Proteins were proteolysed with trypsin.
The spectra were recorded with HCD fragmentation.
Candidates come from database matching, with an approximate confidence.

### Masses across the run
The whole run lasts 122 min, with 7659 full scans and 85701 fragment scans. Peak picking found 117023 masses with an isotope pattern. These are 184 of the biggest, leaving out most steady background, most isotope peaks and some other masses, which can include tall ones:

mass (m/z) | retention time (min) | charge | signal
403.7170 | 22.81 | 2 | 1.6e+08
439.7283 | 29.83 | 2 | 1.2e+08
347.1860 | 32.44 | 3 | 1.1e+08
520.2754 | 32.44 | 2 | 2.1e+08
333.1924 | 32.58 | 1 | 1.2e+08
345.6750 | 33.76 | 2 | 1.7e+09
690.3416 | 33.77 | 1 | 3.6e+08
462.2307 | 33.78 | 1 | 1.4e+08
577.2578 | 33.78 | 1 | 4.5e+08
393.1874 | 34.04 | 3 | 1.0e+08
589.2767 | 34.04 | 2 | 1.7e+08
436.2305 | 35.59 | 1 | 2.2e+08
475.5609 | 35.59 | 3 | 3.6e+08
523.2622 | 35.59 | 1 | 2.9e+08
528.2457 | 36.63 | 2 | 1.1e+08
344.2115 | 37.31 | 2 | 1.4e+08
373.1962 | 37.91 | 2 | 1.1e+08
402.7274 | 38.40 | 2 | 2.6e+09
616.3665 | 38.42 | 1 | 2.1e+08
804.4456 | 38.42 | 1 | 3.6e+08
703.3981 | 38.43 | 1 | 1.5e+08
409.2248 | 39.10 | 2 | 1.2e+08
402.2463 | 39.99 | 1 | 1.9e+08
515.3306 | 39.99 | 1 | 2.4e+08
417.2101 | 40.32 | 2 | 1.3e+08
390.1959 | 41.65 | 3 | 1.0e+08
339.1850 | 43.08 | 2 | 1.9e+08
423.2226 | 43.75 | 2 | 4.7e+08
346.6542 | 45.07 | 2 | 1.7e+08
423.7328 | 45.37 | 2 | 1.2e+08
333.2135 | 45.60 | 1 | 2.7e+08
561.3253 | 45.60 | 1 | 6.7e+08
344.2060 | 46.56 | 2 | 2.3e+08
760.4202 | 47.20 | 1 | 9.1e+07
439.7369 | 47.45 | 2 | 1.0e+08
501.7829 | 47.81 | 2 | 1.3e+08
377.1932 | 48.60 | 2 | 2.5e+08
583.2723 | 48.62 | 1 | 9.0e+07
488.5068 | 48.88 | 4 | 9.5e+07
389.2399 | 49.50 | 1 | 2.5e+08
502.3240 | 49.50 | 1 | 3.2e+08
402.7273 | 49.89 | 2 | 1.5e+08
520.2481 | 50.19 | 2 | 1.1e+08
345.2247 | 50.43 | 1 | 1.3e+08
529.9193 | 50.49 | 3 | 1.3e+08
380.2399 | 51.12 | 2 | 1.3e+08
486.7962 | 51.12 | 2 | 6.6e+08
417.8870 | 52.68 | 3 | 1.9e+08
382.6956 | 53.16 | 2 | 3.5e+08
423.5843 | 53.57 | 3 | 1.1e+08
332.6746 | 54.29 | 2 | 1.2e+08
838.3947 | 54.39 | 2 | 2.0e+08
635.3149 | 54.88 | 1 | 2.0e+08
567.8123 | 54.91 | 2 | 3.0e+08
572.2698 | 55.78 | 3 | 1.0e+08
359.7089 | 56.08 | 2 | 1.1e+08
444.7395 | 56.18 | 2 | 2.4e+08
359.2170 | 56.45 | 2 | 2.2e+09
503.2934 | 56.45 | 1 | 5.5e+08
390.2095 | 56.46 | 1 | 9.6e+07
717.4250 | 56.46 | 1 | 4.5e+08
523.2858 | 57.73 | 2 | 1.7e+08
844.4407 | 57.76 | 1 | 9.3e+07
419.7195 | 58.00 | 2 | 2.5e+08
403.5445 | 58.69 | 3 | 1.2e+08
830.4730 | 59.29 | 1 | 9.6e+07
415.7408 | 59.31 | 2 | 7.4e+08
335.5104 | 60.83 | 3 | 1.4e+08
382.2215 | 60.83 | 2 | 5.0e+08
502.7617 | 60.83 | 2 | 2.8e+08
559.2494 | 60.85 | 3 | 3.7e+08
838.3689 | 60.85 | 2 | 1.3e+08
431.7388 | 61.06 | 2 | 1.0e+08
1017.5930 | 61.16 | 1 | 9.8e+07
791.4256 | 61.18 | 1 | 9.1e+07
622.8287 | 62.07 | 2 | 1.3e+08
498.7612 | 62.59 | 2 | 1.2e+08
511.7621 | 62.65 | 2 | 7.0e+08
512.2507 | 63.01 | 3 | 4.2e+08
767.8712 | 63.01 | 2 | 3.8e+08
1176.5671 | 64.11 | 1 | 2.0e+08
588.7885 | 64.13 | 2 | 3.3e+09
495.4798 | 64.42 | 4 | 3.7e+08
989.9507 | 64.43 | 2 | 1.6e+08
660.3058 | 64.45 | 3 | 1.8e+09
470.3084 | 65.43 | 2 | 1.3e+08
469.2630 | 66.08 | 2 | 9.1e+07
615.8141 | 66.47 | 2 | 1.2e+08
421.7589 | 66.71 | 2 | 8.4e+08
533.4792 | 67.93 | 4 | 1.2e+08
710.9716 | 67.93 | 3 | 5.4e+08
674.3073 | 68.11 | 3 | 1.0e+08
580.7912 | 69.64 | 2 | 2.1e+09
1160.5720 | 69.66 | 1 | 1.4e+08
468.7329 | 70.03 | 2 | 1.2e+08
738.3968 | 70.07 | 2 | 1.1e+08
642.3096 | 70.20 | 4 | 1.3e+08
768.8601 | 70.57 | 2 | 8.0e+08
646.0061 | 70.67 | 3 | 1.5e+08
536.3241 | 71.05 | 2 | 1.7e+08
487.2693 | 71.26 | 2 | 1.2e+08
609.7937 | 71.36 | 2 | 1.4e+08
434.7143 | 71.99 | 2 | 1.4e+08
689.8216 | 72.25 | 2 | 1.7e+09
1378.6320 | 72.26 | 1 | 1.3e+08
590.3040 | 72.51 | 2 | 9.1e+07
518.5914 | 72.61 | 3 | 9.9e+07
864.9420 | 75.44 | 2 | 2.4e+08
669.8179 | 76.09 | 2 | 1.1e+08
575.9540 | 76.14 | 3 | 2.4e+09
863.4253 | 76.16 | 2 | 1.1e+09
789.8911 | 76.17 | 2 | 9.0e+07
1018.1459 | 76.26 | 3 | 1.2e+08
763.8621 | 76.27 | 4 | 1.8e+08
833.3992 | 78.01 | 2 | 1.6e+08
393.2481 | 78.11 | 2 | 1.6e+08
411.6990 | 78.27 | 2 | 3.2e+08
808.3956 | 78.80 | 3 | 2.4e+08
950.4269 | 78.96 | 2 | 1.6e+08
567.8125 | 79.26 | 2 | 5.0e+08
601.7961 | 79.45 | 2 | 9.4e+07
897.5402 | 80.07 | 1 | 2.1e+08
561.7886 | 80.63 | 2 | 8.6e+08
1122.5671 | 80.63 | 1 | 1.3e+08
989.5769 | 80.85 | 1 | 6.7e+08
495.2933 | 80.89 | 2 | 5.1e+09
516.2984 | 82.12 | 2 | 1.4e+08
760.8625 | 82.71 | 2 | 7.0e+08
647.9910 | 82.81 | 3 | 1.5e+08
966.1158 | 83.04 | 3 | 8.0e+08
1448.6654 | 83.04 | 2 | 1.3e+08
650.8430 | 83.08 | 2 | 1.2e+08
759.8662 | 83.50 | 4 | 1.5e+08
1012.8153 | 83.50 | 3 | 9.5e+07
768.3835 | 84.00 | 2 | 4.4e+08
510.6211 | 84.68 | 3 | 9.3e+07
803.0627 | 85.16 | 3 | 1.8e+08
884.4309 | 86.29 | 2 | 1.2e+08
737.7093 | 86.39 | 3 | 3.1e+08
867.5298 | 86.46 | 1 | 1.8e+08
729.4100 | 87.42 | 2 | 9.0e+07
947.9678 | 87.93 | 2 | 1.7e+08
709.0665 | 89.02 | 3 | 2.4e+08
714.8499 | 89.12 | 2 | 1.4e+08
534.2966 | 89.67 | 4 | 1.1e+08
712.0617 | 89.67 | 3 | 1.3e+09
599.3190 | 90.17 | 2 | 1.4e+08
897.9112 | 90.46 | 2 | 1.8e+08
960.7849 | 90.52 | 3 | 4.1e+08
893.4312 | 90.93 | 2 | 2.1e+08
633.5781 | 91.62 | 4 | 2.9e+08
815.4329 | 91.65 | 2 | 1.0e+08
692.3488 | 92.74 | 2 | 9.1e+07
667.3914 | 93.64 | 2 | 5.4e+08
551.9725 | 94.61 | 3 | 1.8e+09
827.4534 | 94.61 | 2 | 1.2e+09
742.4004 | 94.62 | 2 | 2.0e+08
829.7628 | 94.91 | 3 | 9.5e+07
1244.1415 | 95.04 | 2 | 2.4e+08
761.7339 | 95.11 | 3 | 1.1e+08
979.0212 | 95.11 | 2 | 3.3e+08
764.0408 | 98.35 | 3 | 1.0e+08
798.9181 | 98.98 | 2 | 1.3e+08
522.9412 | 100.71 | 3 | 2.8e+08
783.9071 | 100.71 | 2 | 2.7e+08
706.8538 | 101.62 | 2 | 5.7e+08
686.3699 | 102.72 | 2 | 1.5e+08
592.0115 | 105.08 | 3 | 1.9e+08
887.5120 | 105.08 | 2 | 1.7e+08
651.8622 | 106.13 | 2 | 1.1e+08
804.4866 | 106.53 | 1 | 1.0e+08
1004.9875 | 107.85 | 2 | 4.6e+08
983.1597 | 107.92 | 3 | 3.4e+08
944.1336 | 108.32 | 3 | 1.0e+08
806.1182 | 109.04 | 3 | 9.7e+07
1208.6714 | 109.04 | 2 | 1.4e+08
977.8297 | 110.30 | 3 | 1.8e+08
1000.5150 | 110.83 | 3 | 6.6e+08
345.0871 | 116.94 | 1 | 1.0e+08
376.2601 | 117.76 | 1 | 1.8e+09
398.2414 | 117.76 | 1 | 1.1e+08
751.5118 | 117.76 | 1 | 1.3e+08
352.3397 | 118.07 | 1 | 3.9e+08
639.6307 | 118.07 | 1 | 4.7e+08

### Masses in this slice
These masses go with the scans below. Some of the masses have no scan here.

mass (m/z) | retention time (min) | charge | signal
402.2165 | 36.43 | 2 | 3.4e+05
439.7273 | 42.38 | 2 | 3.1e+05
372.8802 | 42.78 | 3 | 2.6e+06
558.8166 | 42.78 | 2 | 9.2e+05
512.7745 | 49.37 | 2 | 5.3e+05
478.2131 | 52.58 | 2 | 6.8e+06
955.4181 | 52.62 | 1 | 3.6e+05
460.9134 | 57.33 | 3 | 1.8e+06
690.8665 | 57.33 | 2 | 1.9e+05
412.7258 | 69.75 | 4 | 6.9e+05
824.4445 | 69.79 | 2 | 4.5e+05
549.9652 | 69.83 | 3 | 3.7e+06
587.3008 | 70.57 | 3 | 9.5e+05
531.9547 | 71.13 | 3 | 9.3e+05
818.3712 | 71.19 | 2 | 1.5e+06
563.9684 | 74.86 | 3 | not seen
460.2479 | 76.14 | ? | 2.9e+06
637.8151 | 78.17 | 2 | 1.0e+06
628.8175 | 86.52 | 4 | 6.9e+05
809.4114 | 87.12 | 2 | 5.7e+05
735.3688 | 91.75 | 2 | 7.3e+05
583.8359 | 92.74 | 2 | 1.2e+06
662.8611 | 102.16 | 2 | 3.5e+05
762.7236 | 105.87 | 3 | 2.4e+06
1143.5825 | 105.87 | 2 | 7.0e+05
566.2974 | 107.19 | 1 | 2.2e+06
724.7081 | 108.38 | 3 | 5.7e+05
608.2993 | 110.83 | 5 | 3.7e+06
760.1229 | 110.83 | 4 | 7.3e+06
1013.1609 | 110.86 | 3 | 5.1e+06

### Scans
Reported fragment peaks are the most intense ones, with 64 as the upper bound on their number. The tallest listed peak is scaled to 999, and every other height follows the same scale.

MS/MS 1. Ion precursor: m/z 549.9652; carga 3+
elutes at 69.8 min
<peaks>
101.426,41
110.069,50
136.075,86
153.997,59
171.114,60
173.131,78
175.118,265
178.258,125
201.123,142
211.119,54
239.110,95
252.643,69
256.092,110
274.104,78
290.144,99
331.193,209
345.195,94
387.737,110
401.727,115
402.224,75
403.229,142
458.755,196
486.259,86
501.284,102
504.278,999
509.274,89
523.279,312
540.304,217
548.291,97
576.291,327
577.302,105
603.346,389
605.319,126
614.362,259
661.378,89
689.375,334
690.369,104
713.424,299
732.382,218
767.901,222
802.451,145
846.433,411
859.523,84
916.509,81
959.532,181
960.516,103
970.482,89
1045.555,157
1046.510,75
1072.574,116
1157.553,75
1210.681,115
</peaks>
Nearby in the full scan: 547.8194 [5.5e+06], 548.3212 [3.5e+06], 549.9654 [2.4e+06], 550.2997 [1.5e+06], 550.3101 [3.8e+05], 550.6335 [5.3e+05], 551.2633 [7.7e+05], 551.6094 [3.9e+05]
Best candidate: LSTHHILNEVTIDR 0.99
Peak annotations: 110.069 is Imm-H, 173.131 is a2, 175.118 is y1, 201.123 is b2, 252.643 is y4^2+, 290.144 is y2, 345.195 is b6^2+, 401.727 is b7^2+, 403.229 is y3, 458.755 is b8^2+, 486.259 is y4-18, 504.278 is y4, 523.279 is b9^2+, 548.291 is a5, 576.291 is b5, 603.346 is y5, 661.378 is a6, 689.375 is b6, 732.382 is y6, 767.901 is y13^2+, 802.451 is b7, 846.433 is y7, 916.509 is b8, 959.532 is y8, 1045.555 is b9

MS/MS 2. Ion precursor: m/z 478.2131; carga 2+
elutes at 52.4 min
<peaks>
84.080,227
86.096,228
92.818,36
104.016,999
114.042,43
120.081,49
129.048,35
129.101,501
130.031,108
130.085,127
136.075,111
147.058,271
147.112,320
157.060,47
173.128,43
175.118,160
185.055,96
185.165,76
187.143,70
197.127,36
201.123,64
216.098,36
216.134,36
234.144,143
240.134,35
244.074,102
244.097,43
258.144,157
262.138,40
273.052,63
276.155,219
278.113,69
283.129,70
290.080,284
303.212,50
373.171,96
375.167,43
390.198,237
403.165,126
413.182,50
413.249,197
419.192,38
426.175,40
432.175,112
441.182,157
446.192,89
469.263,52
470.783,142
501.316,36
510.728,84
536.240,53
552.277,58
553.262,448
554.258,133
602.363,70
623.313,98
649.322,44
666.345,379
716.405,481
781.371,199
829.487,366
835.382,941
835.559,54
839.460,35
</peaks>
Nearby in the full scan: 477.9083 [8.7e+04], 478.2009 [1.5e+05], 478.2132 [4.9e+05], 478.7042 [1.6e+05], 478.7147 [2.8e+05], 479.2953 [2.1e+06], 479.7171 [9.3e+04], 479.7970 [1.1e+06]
Best candidate: C[+71.0371]DIYNEK 0.90
Peak annotations: 84.080 is Imm-K-17, 86.096 is Imm-L/I, 129.101 is y1-18, 130.085 is y1-17, 136.075 is Imm-Y, 147.058 is a1, 147.112 is y1, 258.144 is y2-18, 276.155 is y2, 290.080 is b2, 373.171 is y3-17, 375.167 is a3, 390.198 is y3, 403.165 is b3, 553.262 is y4, 649.322 is y5-17, 666.345 is y5, 781.371 is y6

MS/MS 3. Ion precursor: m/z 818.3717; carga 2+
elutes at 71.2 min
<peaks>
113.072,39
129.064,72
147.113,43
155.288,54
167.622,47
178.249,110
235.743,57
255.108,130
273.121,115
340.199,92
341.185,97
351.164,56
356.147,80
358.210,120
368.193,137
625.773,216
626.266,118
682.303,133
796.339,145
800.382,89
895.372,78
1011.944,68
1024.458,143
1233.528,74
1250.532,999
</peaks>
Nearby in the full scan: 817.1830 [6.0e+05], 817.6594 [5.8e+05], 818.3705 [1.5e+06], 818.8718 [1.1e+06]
Best candidate: GAGSLPEEVNETC[+71.0371]MK 0.90
Peak annotations: 129.064 is b2, 147.113 is y1, 255.108 is b4-18, 273.121 is b4, 356.147 is int PEE, 368.193 is b5-18, 625.773 is y10^2+, 682.303 is y5, 796.339 is y6, 1024.458 is y8, 1233.528 is y10-17, 1250.532 is y10

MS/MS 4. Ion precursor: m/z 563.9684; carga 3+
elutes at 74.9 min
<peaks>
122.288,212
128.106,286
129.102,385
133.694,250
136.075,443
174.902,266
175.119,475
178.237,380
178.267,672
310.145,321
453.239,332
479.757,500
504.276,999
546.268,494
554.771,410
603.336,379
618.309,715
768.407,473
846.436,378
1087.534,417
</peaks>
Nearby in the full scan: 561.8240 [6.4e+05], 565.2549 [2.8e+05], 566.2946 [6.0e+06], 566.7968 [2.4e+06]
Best candidate: [Acetyl]-LSTHHILNEVTIDR 0.35; anything else 0.65
Peak annotations: 128.106 is a1, 175.119 is y1, 479.757 is b8^2+, 504.276 is y4, 603.336 is y5, 618.309 is b5, 846.436 is y7, 1087.534 is b9

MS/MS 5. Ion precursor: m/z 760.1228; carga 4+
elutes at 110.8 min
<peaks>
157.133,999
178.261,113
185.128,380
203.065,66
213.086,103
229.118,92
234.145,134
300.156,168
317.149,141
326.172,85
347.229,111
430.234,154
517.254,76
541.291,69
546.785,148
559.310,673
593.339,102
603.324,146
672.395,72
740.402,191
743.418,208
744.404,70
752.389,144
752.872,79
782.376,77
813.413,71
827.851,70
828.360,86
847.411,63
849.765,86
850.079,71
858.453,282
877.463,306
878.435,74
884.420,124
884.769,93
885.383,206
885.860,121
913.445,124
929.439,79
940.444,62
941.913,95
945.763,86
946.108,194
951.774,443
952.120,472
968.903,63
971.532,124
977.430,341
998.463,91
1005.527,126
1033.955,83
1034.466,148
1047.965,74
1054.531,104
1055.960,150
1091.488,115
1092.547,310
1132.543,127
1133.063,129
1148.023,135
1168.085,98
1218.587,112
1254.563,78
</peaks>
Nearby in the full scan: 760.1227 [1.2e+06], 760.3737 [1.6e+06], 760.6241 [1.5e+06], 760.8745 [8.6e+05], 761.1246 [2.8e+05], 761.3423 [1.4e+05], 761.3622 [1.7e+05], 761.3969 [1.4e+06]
Best candidate: AIDSSQTAGYHVDLTIQDLLDAIPDISK and a calcium ion in place of two protons (+37.947 Da), position not fixed by the fragments 0.90
Peak annotations: 157.133 is a2, 185.128 is b2, 203.065 is int DS, 213.086 is int PD, 229.118 is int ID, 234.145 is y2, 300.156 is b3, 326.172 is int IPD, 347.229 is y3, 541.291 is y5-18, 559.310 is y5, 672.395 is y6, 743.418 is y7, 858.453 is y8, 884.420 is y24^3+, 913.445 is y25^3+, 951.774 is y26^3+, 968.903 is b18-17^2+, 971.532 is y9, 977.430 is b18^2+, 1033.955 is b19^2+, 1132.543 is y20^2+, 1148.023 is b21^2+, 1168.085 is y21^2+, 1218.587 is y22^2+

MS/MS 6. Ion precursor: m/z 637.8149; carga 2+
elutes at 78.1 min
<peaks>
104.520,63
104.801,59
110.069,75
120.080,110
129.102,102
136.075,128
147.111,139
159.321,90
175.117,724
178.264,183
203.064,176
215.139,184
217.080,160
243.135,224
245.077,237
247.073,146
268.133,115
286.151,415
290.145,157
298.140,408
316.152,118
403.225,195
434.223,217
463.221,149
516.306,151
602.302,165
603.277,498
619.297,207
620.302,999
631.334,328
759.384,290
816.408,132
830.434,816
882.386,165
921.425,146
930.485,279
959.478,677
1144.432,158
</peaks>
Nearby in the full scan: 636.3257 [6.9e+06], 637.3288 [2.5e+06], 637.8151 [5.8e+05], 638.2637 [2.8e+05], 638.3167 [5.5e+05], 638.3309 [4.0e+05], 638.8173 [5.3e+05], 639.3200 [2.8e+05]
Best candidate: DSLEAQDIIDR 0.99
Peak annotations: 175.117 is y1, 203.064 is b2, 290.145 is y2, 298.140 is b3-18, 316.152 is b3, 403.225 is y3, 516.306 is y4, 631.334 is y5, 759.384 is y6, 830.434 is y7, 959.478 is y8

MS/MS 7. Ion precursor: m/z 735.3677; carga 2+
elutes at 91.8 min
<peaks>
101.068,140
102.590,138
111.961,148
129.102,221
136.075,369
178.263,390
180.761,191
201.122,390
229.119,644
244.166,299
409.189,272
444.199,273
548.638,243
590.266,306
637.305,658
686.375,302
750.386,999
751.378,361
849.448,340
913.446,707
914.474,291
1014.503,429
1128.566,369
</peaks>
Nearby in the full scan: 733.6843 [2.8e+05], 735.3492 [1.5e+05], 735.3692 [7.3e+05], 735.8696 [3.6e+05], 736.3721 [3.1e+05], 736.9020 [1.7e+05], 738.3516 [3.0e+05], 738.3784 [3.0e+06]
Best candidate: IDLNTYIIDM[Oxidation]SR 0.99
Peak annotations: 136.075 is Imm-Y, 201.122 is a2, 229.119 is b2, 409.189 is y3, 637.305 is y5, 750.386 is y6, 849.448 is y7-64, 913.446 is y7, 1014.503 is y8

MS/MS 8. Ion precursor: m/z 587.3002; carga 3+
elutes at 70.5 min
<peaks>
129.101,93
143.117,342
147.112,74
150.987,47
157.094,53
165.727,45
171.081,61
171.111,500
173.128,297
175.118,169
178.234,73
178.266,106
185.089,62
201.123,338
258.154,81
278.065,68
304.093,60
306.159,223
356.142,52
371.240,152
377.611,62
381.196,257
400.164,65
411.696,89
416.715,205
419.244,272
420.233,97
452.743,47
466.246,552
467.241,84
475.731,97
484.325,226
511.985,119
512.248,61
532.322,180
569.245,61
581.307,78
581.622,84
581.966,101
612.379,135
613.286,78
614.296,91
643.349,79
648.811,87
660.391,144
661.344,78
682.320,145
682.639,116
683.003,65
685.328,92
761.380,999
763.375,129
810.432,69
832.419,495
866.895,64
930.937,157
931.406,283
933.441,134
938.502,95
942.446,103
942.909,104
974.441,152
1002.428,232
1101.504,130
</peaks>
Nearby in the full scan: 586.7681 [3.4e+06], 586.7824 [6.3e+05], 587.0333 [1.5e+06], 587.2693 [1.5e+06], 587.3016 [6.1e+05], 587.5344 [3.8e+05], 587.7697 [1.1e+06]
Best candidate: RPSSGEAHQFQALGFK 0.90
Peak annotations: 129.101 is y1-18, 147.112 is y1, 411.696 is b8^2+, 467.241 is b5-18, 475.731 is b9^2+, 581.307 is p-18^3+, 581.622 is p-17^3+, 613.286 is b11^2+, 614.296 is b6, 648.811 is b12^2+, 685.328 is b7, 938.502 is y8

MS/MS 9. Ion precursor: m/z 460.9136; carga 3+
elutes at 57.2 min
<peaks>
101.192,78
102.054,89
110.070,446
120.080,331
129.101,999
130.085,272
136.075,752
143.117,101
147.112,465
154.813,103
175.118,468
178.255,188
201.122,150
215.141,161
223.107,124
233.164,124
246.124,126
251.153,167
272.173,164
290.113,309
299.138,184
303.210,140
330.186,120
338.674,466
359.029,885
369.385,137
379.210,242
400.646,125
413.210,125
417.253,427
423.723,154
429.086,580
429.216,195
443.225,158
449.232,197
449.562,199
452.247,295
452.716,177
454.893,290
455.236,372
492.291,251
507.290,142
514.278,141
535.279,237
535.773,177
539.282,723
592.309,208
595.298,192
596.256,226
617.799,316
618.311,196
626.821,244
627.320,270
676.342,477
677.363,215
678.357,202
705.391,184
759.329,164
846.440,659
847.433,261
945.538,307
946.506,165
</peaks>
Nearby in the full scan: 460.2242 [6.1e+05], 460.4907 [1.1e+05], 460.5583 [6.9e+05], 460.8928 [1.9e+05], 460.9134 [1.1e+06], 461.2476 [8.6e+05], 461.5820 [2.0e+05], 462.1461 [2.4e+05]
Best candidate: KGSYVGIHSTGFK 0.99
Peak annotations: 110.070 is Imm-H, 120.080 is Imm-F, 129.101 is y1-18, 130.085 is y1-17, 136.075 is Imm-Y, 147.112 is y1, 338.674 is y6^2+, 413.210 is b8-17^2+, 423.723 is y8^2+, 452.247 is y4, 455.236 is p-17^3+, 507.290 is a5, 535.279 is b5, 535.773 is b11-17^2+, 539.282 is y5, 592.309 is b6, 618.311 is y12-17^2+, 626.821 is y12^2+, 627.320 is y12^2+ isotope, 676.342 is y6, 705.391 is b7, 846.440 is y8

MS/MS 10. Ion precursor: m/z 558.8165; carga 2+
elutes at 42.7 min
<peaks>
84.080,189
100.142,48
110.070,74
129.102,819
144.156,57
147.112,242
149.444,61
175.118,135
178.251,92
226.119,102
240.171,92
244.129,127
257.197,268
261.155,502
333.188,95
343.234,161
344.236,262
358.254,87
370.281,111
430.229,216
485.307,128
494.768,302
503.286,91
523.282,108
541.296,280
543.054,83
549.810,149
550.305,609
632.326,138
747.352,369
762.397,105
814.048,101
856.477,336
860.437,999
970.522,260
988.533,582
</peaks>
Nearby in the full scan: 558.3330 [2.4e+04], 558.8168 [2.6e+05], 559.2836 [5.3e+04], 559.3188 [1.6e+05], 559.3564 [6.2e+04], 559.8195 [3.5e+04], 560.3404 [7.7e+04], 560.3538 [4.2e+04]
Best candidate: KKLDELENK 0.99
Peak annotations: 84.080 is Imm-K-17, 129.102 is y1-18, 147.112 is y1, 240.171 is b2-17, 244.129 is y2-17, 257.197 is b2, 261.155 is y2, 370.281 is b3, 485.307 is b4, 494.768 is y8^2+, 503.286 is y4, 549.810 is p-18^2+, 550.305 is p-17^2+, 632.326 is y5, 747.352 is y6, 856.477 is b7, 860.437 is y7, 970.522 is b8, 988.533 is y8

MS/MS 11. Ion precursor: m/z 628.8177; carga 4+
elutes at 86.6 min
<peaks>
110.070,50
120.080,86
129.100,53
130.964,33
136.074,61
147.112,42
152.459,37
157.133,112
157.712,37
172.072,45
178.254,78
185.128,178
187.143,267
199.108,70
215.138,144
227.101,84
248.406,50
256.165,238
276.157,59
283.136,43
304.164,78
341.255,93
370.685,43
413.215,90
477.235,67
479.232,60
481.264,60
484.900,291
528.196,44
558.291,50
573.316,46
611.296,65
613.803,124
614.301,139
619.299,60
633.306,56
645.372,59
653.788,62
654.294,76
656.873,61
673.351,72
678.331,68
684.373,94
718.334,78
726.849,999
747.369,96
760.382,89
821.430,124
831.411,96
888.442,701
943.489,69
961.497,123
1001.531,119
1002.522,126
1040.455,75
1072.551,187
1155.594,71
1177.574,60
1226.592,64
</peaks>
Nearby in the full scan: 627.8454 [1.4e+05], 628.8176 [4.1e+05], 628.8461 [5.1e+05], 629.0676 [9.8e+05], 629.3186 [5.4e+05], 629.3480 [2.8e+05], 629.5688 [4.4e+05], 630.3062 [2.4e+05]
Best candidate: TLFDITVNGVPEAGNYHASIHEK 0.99
Peak annotations: 110.070 is Imm-H, 120.080 is Imm-F, 136.074 is Imm-Y, 147.112 is y1, 172.072 is int NG, 187.143 is a2, 215.138 is b2, 276.157 is y2, 413.215 is y3, 477.235 is b4, 484.900 is y13^3+, 613.803 is y11^2+, 614.301 is y11^2+ isotope, 673.351 is b6-18, 678.331 is y12^2+, 684.373 is y6, 718.334 is y13-17^2+, 726.849 is y13^2+, 821.430 is y7, 943.489 is b9-18, 961.497 is b9, 1226.592 is y11

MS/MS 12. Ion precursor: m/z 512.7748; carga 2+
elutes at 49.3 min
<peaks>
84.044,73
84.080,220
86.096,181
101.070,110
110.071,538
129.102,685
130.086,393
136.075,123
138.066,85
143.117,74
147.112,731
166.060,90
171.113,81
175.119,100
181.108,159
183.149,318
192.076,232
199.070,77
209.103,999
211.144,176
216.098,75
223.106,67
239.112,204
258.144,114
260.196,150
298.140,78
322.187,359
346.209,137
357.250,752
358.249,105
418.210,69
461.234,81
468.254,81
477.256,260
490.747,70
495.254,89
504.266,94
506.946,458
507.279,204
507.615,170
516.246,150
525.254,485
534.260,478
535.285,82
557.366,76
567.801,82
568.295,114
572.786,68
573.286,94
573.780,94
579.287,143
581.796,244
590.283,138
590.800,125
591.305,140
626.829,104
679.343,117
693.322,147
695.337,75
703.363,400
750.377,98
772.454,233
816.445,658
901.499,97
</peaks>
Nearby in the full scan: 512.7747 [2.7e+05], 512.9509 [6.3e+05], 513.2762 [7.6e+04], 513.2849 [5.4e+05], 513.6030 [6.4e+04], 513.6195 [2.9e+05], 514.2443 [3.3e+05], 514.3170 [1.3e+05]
Best candidate: AHLLEDAQK 0.99
Peak annotations: 84.044 is Imm-E-18, 84.080 is Imm-K-17, 86.096 is Imm-L/I, 101.070 is Imm-Q, 110.071 is Imm-H, 129.102 is y1-18, 130.086 is y1-17, 147.112 is y1, 181.108 is a2, 209.103 is b2, 258.144 is y2-17, 322.187 is b3, 346.209 is y3, 461.234 is y4, 468.254 is y8-18^2+, 477.256 is y8^2+, 504.266 is p-17^2+, 590.283 is y5, 679.343 is b6, 703.363 is y6, 750.377 is b7, 816.445 is y7
Probable second peptide in the scan: HTTKPAESQSIPIK (3+, m/z 512.95): 239.112 is b2, 260.196 is y2, 357.250 is y3, 557.366 is y5, 772.454 is y7, 901.499 is y8

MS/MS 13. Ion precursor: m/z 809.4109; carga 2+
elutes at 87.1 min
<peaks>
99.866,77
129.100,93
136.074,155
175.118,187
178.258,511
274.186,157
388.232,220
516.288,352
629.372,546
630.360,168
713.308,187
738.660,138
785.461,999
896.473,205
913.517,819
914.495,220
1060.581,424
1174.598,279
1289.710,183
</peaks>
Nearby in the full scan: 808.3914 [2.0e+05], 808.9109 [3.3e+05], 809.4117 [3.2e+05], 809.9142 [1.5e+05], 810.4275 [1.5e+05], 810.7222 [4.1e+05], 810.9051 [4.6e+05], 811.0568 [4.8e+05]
Best candidate: DVNDNFQGVLQNVR 0.90
Peak annotations: 175.118 is y1, 274.186 is y2, 388.232 is y3, 516.288 is y4, 629.372 is y5, 785.461 is y7, 913.517 is y8, 1060.581 is y9

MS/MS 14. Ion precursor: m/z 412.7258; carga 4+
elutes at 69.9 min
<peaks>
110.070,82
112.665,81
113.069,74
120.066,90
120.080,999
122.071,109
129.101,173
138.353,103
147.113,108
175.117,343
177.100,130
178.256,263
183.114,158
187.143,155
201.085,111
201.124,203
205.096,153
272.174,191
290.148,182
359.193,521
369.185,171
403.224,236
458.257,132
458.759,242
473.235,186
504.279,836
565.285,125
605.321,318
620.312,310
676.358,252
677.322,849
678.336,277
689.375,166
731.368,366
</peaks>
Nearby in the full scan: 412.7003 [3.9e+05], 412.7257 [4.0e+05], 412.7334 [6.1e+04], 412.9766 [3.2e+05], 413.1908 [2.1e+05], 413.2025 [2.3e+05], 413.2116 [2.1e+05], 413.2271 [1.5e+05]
Same neutral mass as scan 1, in a different charge state and at about the same time. The peaks in common include scan 1's b2, b6, b8^2+, y1, y2, y3 and y4.
Best candidate: LSTHHILNEVTIDR 0.99
Peak annotations: 110.070 is Imm-H, 175.117 is y1, 183.114 is b2-18, 201.124 is b2, 290.148 is y2, 403.224 is y3, 458.759 is b8^2+, 504.279 is y4, 605.321 is y10^2+, 689.375 is b6

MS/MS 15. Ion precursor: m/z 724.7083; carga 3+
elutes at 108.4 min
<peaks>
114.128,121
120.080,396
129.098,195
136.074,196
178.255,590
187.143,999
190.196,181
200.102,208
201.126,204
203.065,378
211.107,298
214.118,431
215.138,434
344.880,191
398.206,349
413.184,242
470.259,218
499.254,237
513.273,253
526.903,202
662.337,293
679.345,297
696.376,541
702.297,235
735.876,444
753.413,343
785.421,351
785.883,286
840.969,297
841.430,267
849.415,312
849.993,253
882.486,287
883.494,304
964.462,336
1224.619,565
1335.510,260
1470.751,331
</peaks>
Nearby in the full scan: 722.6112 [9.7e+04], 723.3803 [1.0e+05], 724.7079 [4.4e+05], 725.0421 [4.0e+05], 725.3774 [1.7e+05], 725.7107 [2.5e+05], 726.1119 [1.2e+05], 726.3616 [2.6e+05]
Best candidate: VNNFQVFVDNIEHLENLK 0.90
Peak annotations: 120.080 is Imm-F, 214.118 is b2, 470.259 is int LENL, 662.337 is y11^2+, 735.876 is y12^2+, 753.413 is y6, 785.421 is y13^2+, 849.415 is b7, 1224.619 is y10, 1470.751 is y12

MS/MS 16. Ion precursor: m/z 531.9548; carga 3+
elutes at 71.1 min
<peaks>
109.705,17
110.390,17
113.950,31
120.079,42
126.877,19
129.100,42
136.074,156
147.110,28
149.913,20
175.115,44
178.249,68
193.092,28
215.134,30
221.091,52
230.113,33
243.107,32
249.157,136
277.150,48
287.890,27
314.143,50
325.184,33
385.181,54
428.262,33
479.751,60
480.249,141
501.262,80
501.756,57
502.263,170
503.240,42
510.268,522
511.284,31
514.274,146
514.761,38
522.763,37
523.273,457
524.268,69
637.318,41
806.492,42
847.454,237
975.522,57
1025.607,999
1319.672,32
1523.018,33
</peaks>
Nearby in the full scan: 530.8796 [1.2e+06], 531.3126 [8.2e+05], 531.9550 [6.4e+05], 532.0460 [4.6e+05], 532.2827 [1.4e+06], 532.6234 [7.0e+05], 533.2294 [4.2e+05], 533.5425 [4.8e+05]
Best candidate: LYGATIQPLNPHNR 0.90
Peak annotations: 136.074 is Imm-Y, 230.113 is int GAT, 249.157 is a2, 277.150 is b2, 479.751 is y8-17^2+, 523.273 is y4, 637.318 is y5, 847.454 is y7, 975.522 is y8

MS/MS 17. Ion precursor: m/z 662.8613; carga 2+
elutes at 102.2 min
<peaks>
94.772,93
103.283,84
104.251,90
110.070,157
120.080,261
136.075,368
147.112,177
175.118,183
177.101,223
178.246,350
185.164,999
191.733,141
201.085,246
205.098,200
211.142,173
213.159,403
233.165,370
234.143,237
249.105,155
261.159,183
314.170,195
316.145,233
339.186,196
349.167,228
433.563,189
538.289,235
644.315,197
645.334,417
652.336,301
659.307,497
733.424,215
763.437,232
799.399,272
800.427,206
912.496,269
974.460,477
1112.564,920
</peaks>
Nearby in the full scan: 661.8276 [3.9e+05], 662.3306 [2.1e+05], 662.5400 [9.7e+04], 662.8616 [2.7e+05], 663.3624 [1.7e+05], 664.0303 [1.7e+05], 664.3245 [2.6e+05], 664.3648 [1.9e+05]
Best candidate: LVAELFYNLDK 0.98
Peak annotations: 120.080 is Imm-F, 136.075 is Imm-Y, 147.112 is y1, 185.164 is a2, 213.159 is b2, 314.170 is int AEL, 652.336 is y5, 799.399 is y6, 912.496 is y7, 1112.564 is y9

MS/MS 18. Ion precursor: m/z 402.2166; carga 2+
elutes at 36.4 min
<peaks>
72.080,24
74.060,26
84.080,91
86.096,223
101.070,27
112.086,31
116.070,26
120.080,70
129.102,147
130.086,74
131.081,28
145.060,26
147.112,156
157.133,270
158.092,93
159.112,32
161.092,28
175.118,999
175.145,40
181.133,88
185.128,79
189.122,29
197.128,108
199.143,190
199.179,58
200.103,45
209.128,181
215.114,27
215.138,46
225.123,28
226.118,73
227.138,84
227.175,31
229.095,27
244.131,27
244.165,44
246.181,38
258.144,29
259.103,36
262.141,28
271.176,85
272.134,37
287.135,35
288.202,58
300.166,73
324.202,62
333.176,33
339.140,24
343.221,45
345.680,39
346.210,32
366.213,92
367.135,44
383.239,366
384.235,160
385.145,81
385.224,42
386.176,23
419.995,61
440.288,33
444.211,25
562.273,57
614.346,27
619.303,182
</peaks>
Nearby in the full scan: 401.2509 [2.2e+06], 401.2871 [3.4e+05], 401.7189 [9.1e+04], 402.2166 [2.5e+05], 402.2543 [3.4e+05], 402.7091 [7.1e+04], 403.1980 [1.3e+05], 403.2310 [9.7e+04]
Best candidate: AISAQADK 0.95
Peak annotations: 84.080 is Imm-K-17, 86.096 is Imm-L/I, 101.070 is Imm-Q, 129.102 is y1-18, 130.086 is y1-17, 147.112 is y1, 157.133 is a2, 185.128 is b2, 244.131 is y2-18, 244.165 is a3, 262.141 is y2, 287.135 is int SAQ, 333.176 is y3, 444.211 is y4-17, 619.303 is y6

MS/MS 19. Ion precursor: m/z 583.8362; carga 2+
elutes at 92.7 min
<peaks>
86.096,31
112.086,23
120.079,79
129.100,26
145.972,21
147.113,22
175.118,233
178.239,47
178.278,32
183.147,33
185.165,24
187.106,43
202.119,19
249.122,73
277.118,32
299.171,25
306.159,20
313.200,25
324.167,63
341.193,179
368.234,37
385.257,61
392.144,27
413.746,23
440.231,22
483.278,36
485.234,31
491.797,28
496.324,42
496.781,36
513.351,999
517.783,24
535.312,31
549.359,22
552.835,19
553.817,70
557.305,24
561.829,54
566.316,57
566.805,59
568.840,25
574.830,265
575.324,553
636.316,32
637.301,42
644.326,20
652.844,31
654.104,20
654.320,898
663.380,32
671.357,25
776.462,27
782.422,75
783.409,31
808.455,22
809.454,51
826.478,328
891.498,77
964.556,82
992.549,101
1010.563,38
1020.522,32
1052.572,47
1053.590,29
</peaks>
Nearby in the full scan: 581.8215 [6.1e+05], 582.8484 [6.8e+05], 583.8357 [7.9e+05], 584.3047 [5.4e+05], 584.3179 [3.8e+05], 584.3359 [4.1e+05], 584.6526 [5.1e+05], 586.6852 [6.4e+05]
Best candidate: PSRPTDKPLR 0.99
Peak annotations: 86.096 is Imm-L/I, 112.086 is Imm-R-17, 175.118 is y1, 313.200 is a3, 324.167 is b3-17, 341.193 is b3, 368.234 is y3-17, 385.257 is y3, 413.746 is y7^2+, 440.231 is b8^2+, 483.278 is y8-17^2+, 491.797 is y8^2+, 496.324 is y4-17, 496.781 is b9^2+, 513.351 is y4, 535.312 is y9^2+, 574.830 is p-18^2+, 575.324 is p-17^2+, 636.316 is b6-18, 637.301 is b6-17, 654.320 is b6, 782.422 is b7, 808.455 is y7-18, 809.454 is y7-17, 826.478 is y7, 964.556 is y8-18, 992.549 is b9, 1052.572 is y9-17

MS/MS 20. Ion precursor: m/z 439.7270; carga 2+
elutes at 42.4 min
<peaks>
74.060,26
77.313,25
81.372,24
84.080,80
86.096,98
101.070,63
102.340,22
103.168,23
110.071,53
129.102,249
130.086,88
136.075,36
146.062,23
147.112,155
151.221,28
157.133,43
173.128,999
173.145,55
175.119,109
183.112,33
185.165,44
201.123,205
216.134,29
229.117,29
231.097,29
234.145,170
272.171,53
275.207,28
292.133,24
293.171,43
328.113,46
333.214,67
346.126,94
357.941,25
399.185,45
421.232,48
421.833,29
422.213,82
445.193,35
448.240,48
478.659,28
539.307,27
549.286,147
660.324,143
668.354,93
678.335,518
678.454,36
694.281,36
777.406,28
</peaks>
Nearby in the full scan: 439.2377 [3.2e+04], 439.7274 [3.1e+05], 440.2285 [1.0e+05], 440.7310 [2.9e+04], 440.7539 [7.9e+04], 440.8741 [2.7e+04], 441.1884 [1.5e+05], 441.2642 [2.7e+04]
Best candidate: TVETDVSK 0.99
Peak annotations: 74.060 is a1, 84.080 is Imm-K-17, 129.102 is y1-18, 130.086 is y1-17, 147.112 is y1, 173.128 is a2, 183.112 is b2-18, 201.123 is b2, 216.134 is y2-18, 229.117 is int VE, 231.097 is int ET, 234.145 is y2, 328.113 is int ETD-18, 333.214 is y3, 346.126 is int ETD, 445.193 is int VETD, 448.240 is y4, 549.286 is y5, 660.324 is y6-18, 678.335 is y6, 777.406 is y7

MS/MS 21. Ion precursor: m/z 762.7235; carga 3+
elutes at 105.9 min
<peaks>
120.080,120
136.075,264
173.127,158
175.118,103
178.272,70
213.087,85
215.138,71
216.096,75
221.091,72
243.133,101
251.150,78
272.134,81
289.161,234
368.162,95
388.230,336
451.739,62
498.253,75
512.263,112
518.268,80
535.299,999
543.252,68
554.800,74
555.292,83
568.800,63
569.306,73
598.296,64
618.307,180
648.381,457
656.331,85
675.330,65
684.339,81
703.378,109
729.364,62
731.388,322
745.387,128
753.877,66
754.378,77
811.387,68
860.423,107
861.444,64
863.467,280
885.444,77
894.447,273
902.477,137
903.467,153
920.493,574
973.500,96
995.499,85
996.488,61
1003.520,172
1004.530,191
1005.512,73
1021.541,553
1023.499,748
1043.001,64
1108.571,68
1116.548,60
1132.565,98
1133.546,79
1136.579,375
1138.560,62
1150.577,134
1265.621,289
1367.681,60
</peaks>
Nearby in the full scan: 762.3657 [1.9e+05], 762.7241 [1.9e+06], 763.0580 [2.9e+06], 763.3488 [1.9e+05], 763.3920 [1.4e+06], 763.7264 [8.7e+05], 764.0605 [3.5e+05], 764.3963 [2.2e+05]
Best candidate: YGFIHLYELETGTNLFVNR 0.99
Peak annotations: 120.080 is Imm-F, 136.075 is Imm-Y, 175.118 is y1, 215.138 is int EL-28, 216.096 is int TN, 221.091 is b2, 243.133 is int EL, 251.150 is int IH, 272.134 is y2-17, 289.161 is y2, 368.162 is b3, 388.230 is y3, 451.739 is y8-18^2+, 518.268 is y4-17, 535.299 is y4, 543.252 is int HLYE, 568.800 is b9^2+, 569.306 is b9^2+ isotope, 618.307 is b5, 648.381 is y5, 731.388 is b6, 745.387 is y6-17, 753.877 is b13-18^2+, 754.378 is b13-18^2+ isotope, 811.387 is b14-17^2+, 863.467 is y7, 894.447 is b7, 902.477 is y8-18, 903.467 is y15^2+, 920.493 is y8, 995.499 is a8, 1003.520 is y9-18, 1004.530 is y9-17, 1021.541 is y9, 1023.499 is b8, 1132.565 is y10-18, 1133.546 is y10-17, 1136.579 is b9, 1150.577 is y10, 1265.621 is b10

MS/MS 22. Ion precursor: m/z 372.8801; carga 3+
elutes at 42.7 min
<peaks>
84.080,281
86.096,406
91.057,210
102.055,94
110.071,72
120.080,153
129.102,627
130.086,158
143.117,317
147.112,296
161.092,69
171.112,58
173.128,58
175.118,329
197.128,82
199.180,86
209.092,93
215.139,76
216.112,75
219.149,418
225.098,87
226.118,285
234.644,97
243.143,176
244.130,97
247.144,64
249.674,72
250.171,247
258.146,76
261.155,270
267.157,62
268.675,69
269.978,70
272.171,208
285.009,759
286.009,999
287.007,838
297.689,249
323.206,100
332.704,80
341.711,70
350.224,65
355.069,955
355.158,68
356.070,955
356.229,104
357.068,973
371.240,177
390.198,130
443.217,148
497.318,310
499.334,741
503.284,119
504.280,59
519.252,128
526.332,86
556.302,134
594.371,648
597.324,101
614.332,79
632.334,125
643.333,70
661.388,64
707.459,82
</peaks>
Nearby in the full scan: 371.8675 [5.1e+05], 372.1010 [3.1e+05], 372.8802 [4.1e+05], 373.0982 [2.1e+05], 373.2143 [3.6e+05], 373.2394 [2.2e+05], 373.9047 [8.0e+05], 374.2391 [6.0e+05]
The same neutral mass as scan 10, at another charge and at about the same time. Recurring here: that scan's y1, y2, y4 and y5.
Best candidate: KKLDELENK 0.99
Peak annotations: 84.080 is Imm-K-17, 86.096 is Imm-L/I, 102.055 is Imm-E, 129.102 is b2^2+, 130.086 is y1-17, 147.112 is y1, 234.644 is b4-17^2+, 243.143 is y4-18^2+, 244.130 is y2-17, 261.155 is y2, 390.198 is y3, 503.284 is y4, 597.324 is b5-17, 632.334 is y5

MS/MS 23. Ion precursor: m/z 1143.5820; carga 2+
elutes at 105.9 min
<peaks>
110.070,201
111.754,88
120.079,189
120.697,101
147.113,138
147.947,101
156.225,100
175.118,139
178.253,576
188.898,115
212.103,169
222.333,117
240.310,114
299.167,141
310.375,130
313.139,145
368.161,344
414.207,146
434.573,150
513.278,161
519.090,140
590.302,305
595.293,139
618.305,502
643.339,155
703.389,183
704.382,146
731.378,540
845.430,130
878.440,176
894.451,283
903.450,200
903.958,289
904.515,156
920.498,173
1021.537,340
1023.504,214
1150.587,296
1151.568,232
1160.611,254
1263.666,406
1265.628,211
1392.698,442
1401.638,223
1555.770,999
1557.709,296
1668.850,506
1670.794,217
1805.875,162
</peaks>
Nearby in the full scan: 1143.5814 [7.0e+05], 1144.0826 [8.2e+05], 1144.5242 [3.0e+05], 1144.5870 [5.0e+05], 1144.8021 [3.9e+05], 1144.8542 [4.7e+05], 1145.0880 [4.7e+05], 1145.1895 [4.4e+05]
Same neutral mass as scan 21, in a different charge state and at about the same time. The peaks in common include that scan's b7, b8, b10, y1, y8, y9, y10 and y15^2+.
Best candidate: YGFIHLYELETGTNLFVNR 0.99
Peak annotations: 110.070 is Imm-H, 120.079 is Imm-F, 175.118 is y1, 368.161 is b3, 590.302 is a5, 618.305 is b5, 703.389 is a6, 731.378 is b6, 894.451 is b7, 903.450 is y15^2+, 903.958 is y15^2+ isotope, 920.498 is y8, 1021.537 is y9, 1023.504 is b8, 1150.587 is y10, 1263.666 is y11, 1265.628 is b10, 1392.698 is y12, 1555.770 is y13, 1668.850 is y14

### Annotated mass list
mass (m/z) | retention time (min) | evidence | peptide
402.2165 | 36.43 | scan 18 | AISAQADK
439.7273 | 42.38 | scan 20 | TVETDVSK
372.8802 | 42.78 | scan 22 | KKLDELENK
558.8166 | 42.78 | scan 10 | KKLDELENK
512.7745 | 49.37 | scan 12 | AHLLEDAQK
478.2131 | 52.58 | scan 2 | C[+71.0371]DIYNEK
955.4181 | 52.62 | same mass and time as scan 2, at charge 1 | C[+71.0371]DIYNEK
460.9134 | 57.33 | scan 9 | KGSYVGIHSTGFK
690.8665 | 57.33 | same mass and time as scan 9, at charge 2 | KGSYVGIHSTGFK
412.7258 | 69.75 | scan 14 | LSTHHILNEVTIDR
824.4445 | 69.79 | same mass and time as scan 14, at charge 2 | LSTHHILNEVTIDR
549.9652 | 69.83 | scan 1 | LSTHHILNEVTIDR
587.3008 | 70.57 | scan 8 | RPSSGEAHQFQALGFK
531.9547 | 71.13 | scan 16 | LYGATIQPLNPHNR
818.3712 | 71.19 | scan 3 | GAGSLPEEVNETC[+71.0371]MK
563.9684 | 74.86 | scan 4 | [Acetyl]-LSTHHILNEVTIDR (only a guess)
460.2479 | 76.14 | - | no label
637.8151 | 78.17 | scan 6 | DSLEAQDIIDR
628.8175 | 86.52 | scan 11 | TLFDITVNGVPEAGNYHASIHEK
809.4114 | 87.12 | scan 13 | DVNDNFQGVLQNVR
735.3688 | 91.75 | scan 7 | IDLNTYIIDM[Oxidation]SR
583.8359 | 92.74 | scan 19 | PSRPTDKPLR
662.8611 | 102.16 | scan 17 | LVAELFYNLDK
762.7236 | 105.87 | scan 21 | YGFIHLYELETGTNLFVNR
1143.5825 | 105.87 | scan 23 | YGFIHLYELETGTNLFVNR
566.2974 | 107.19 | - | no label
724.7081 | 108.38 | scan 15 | VNNFQVFVDNIEHLENLK
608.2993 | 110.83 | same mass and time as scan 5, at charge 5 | AIDSSQTAGYHVDLTIQDLLDAIPDISK and a calcium ion in place of two protons (+37.947 Da), position not fixed by the fragments
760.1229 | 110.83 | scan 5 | AIDSSQTAGYHVDLTIQDLLDAIPDISK + a calcium ion in place of two protons (+37.947 Da) (site open)
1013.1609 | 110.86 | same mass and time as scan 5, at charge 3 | AIDSSQTAGYHVDLTIQDLLDAIPDISK plus a calcium ion in place of two protons (+37.947 Da), site not determined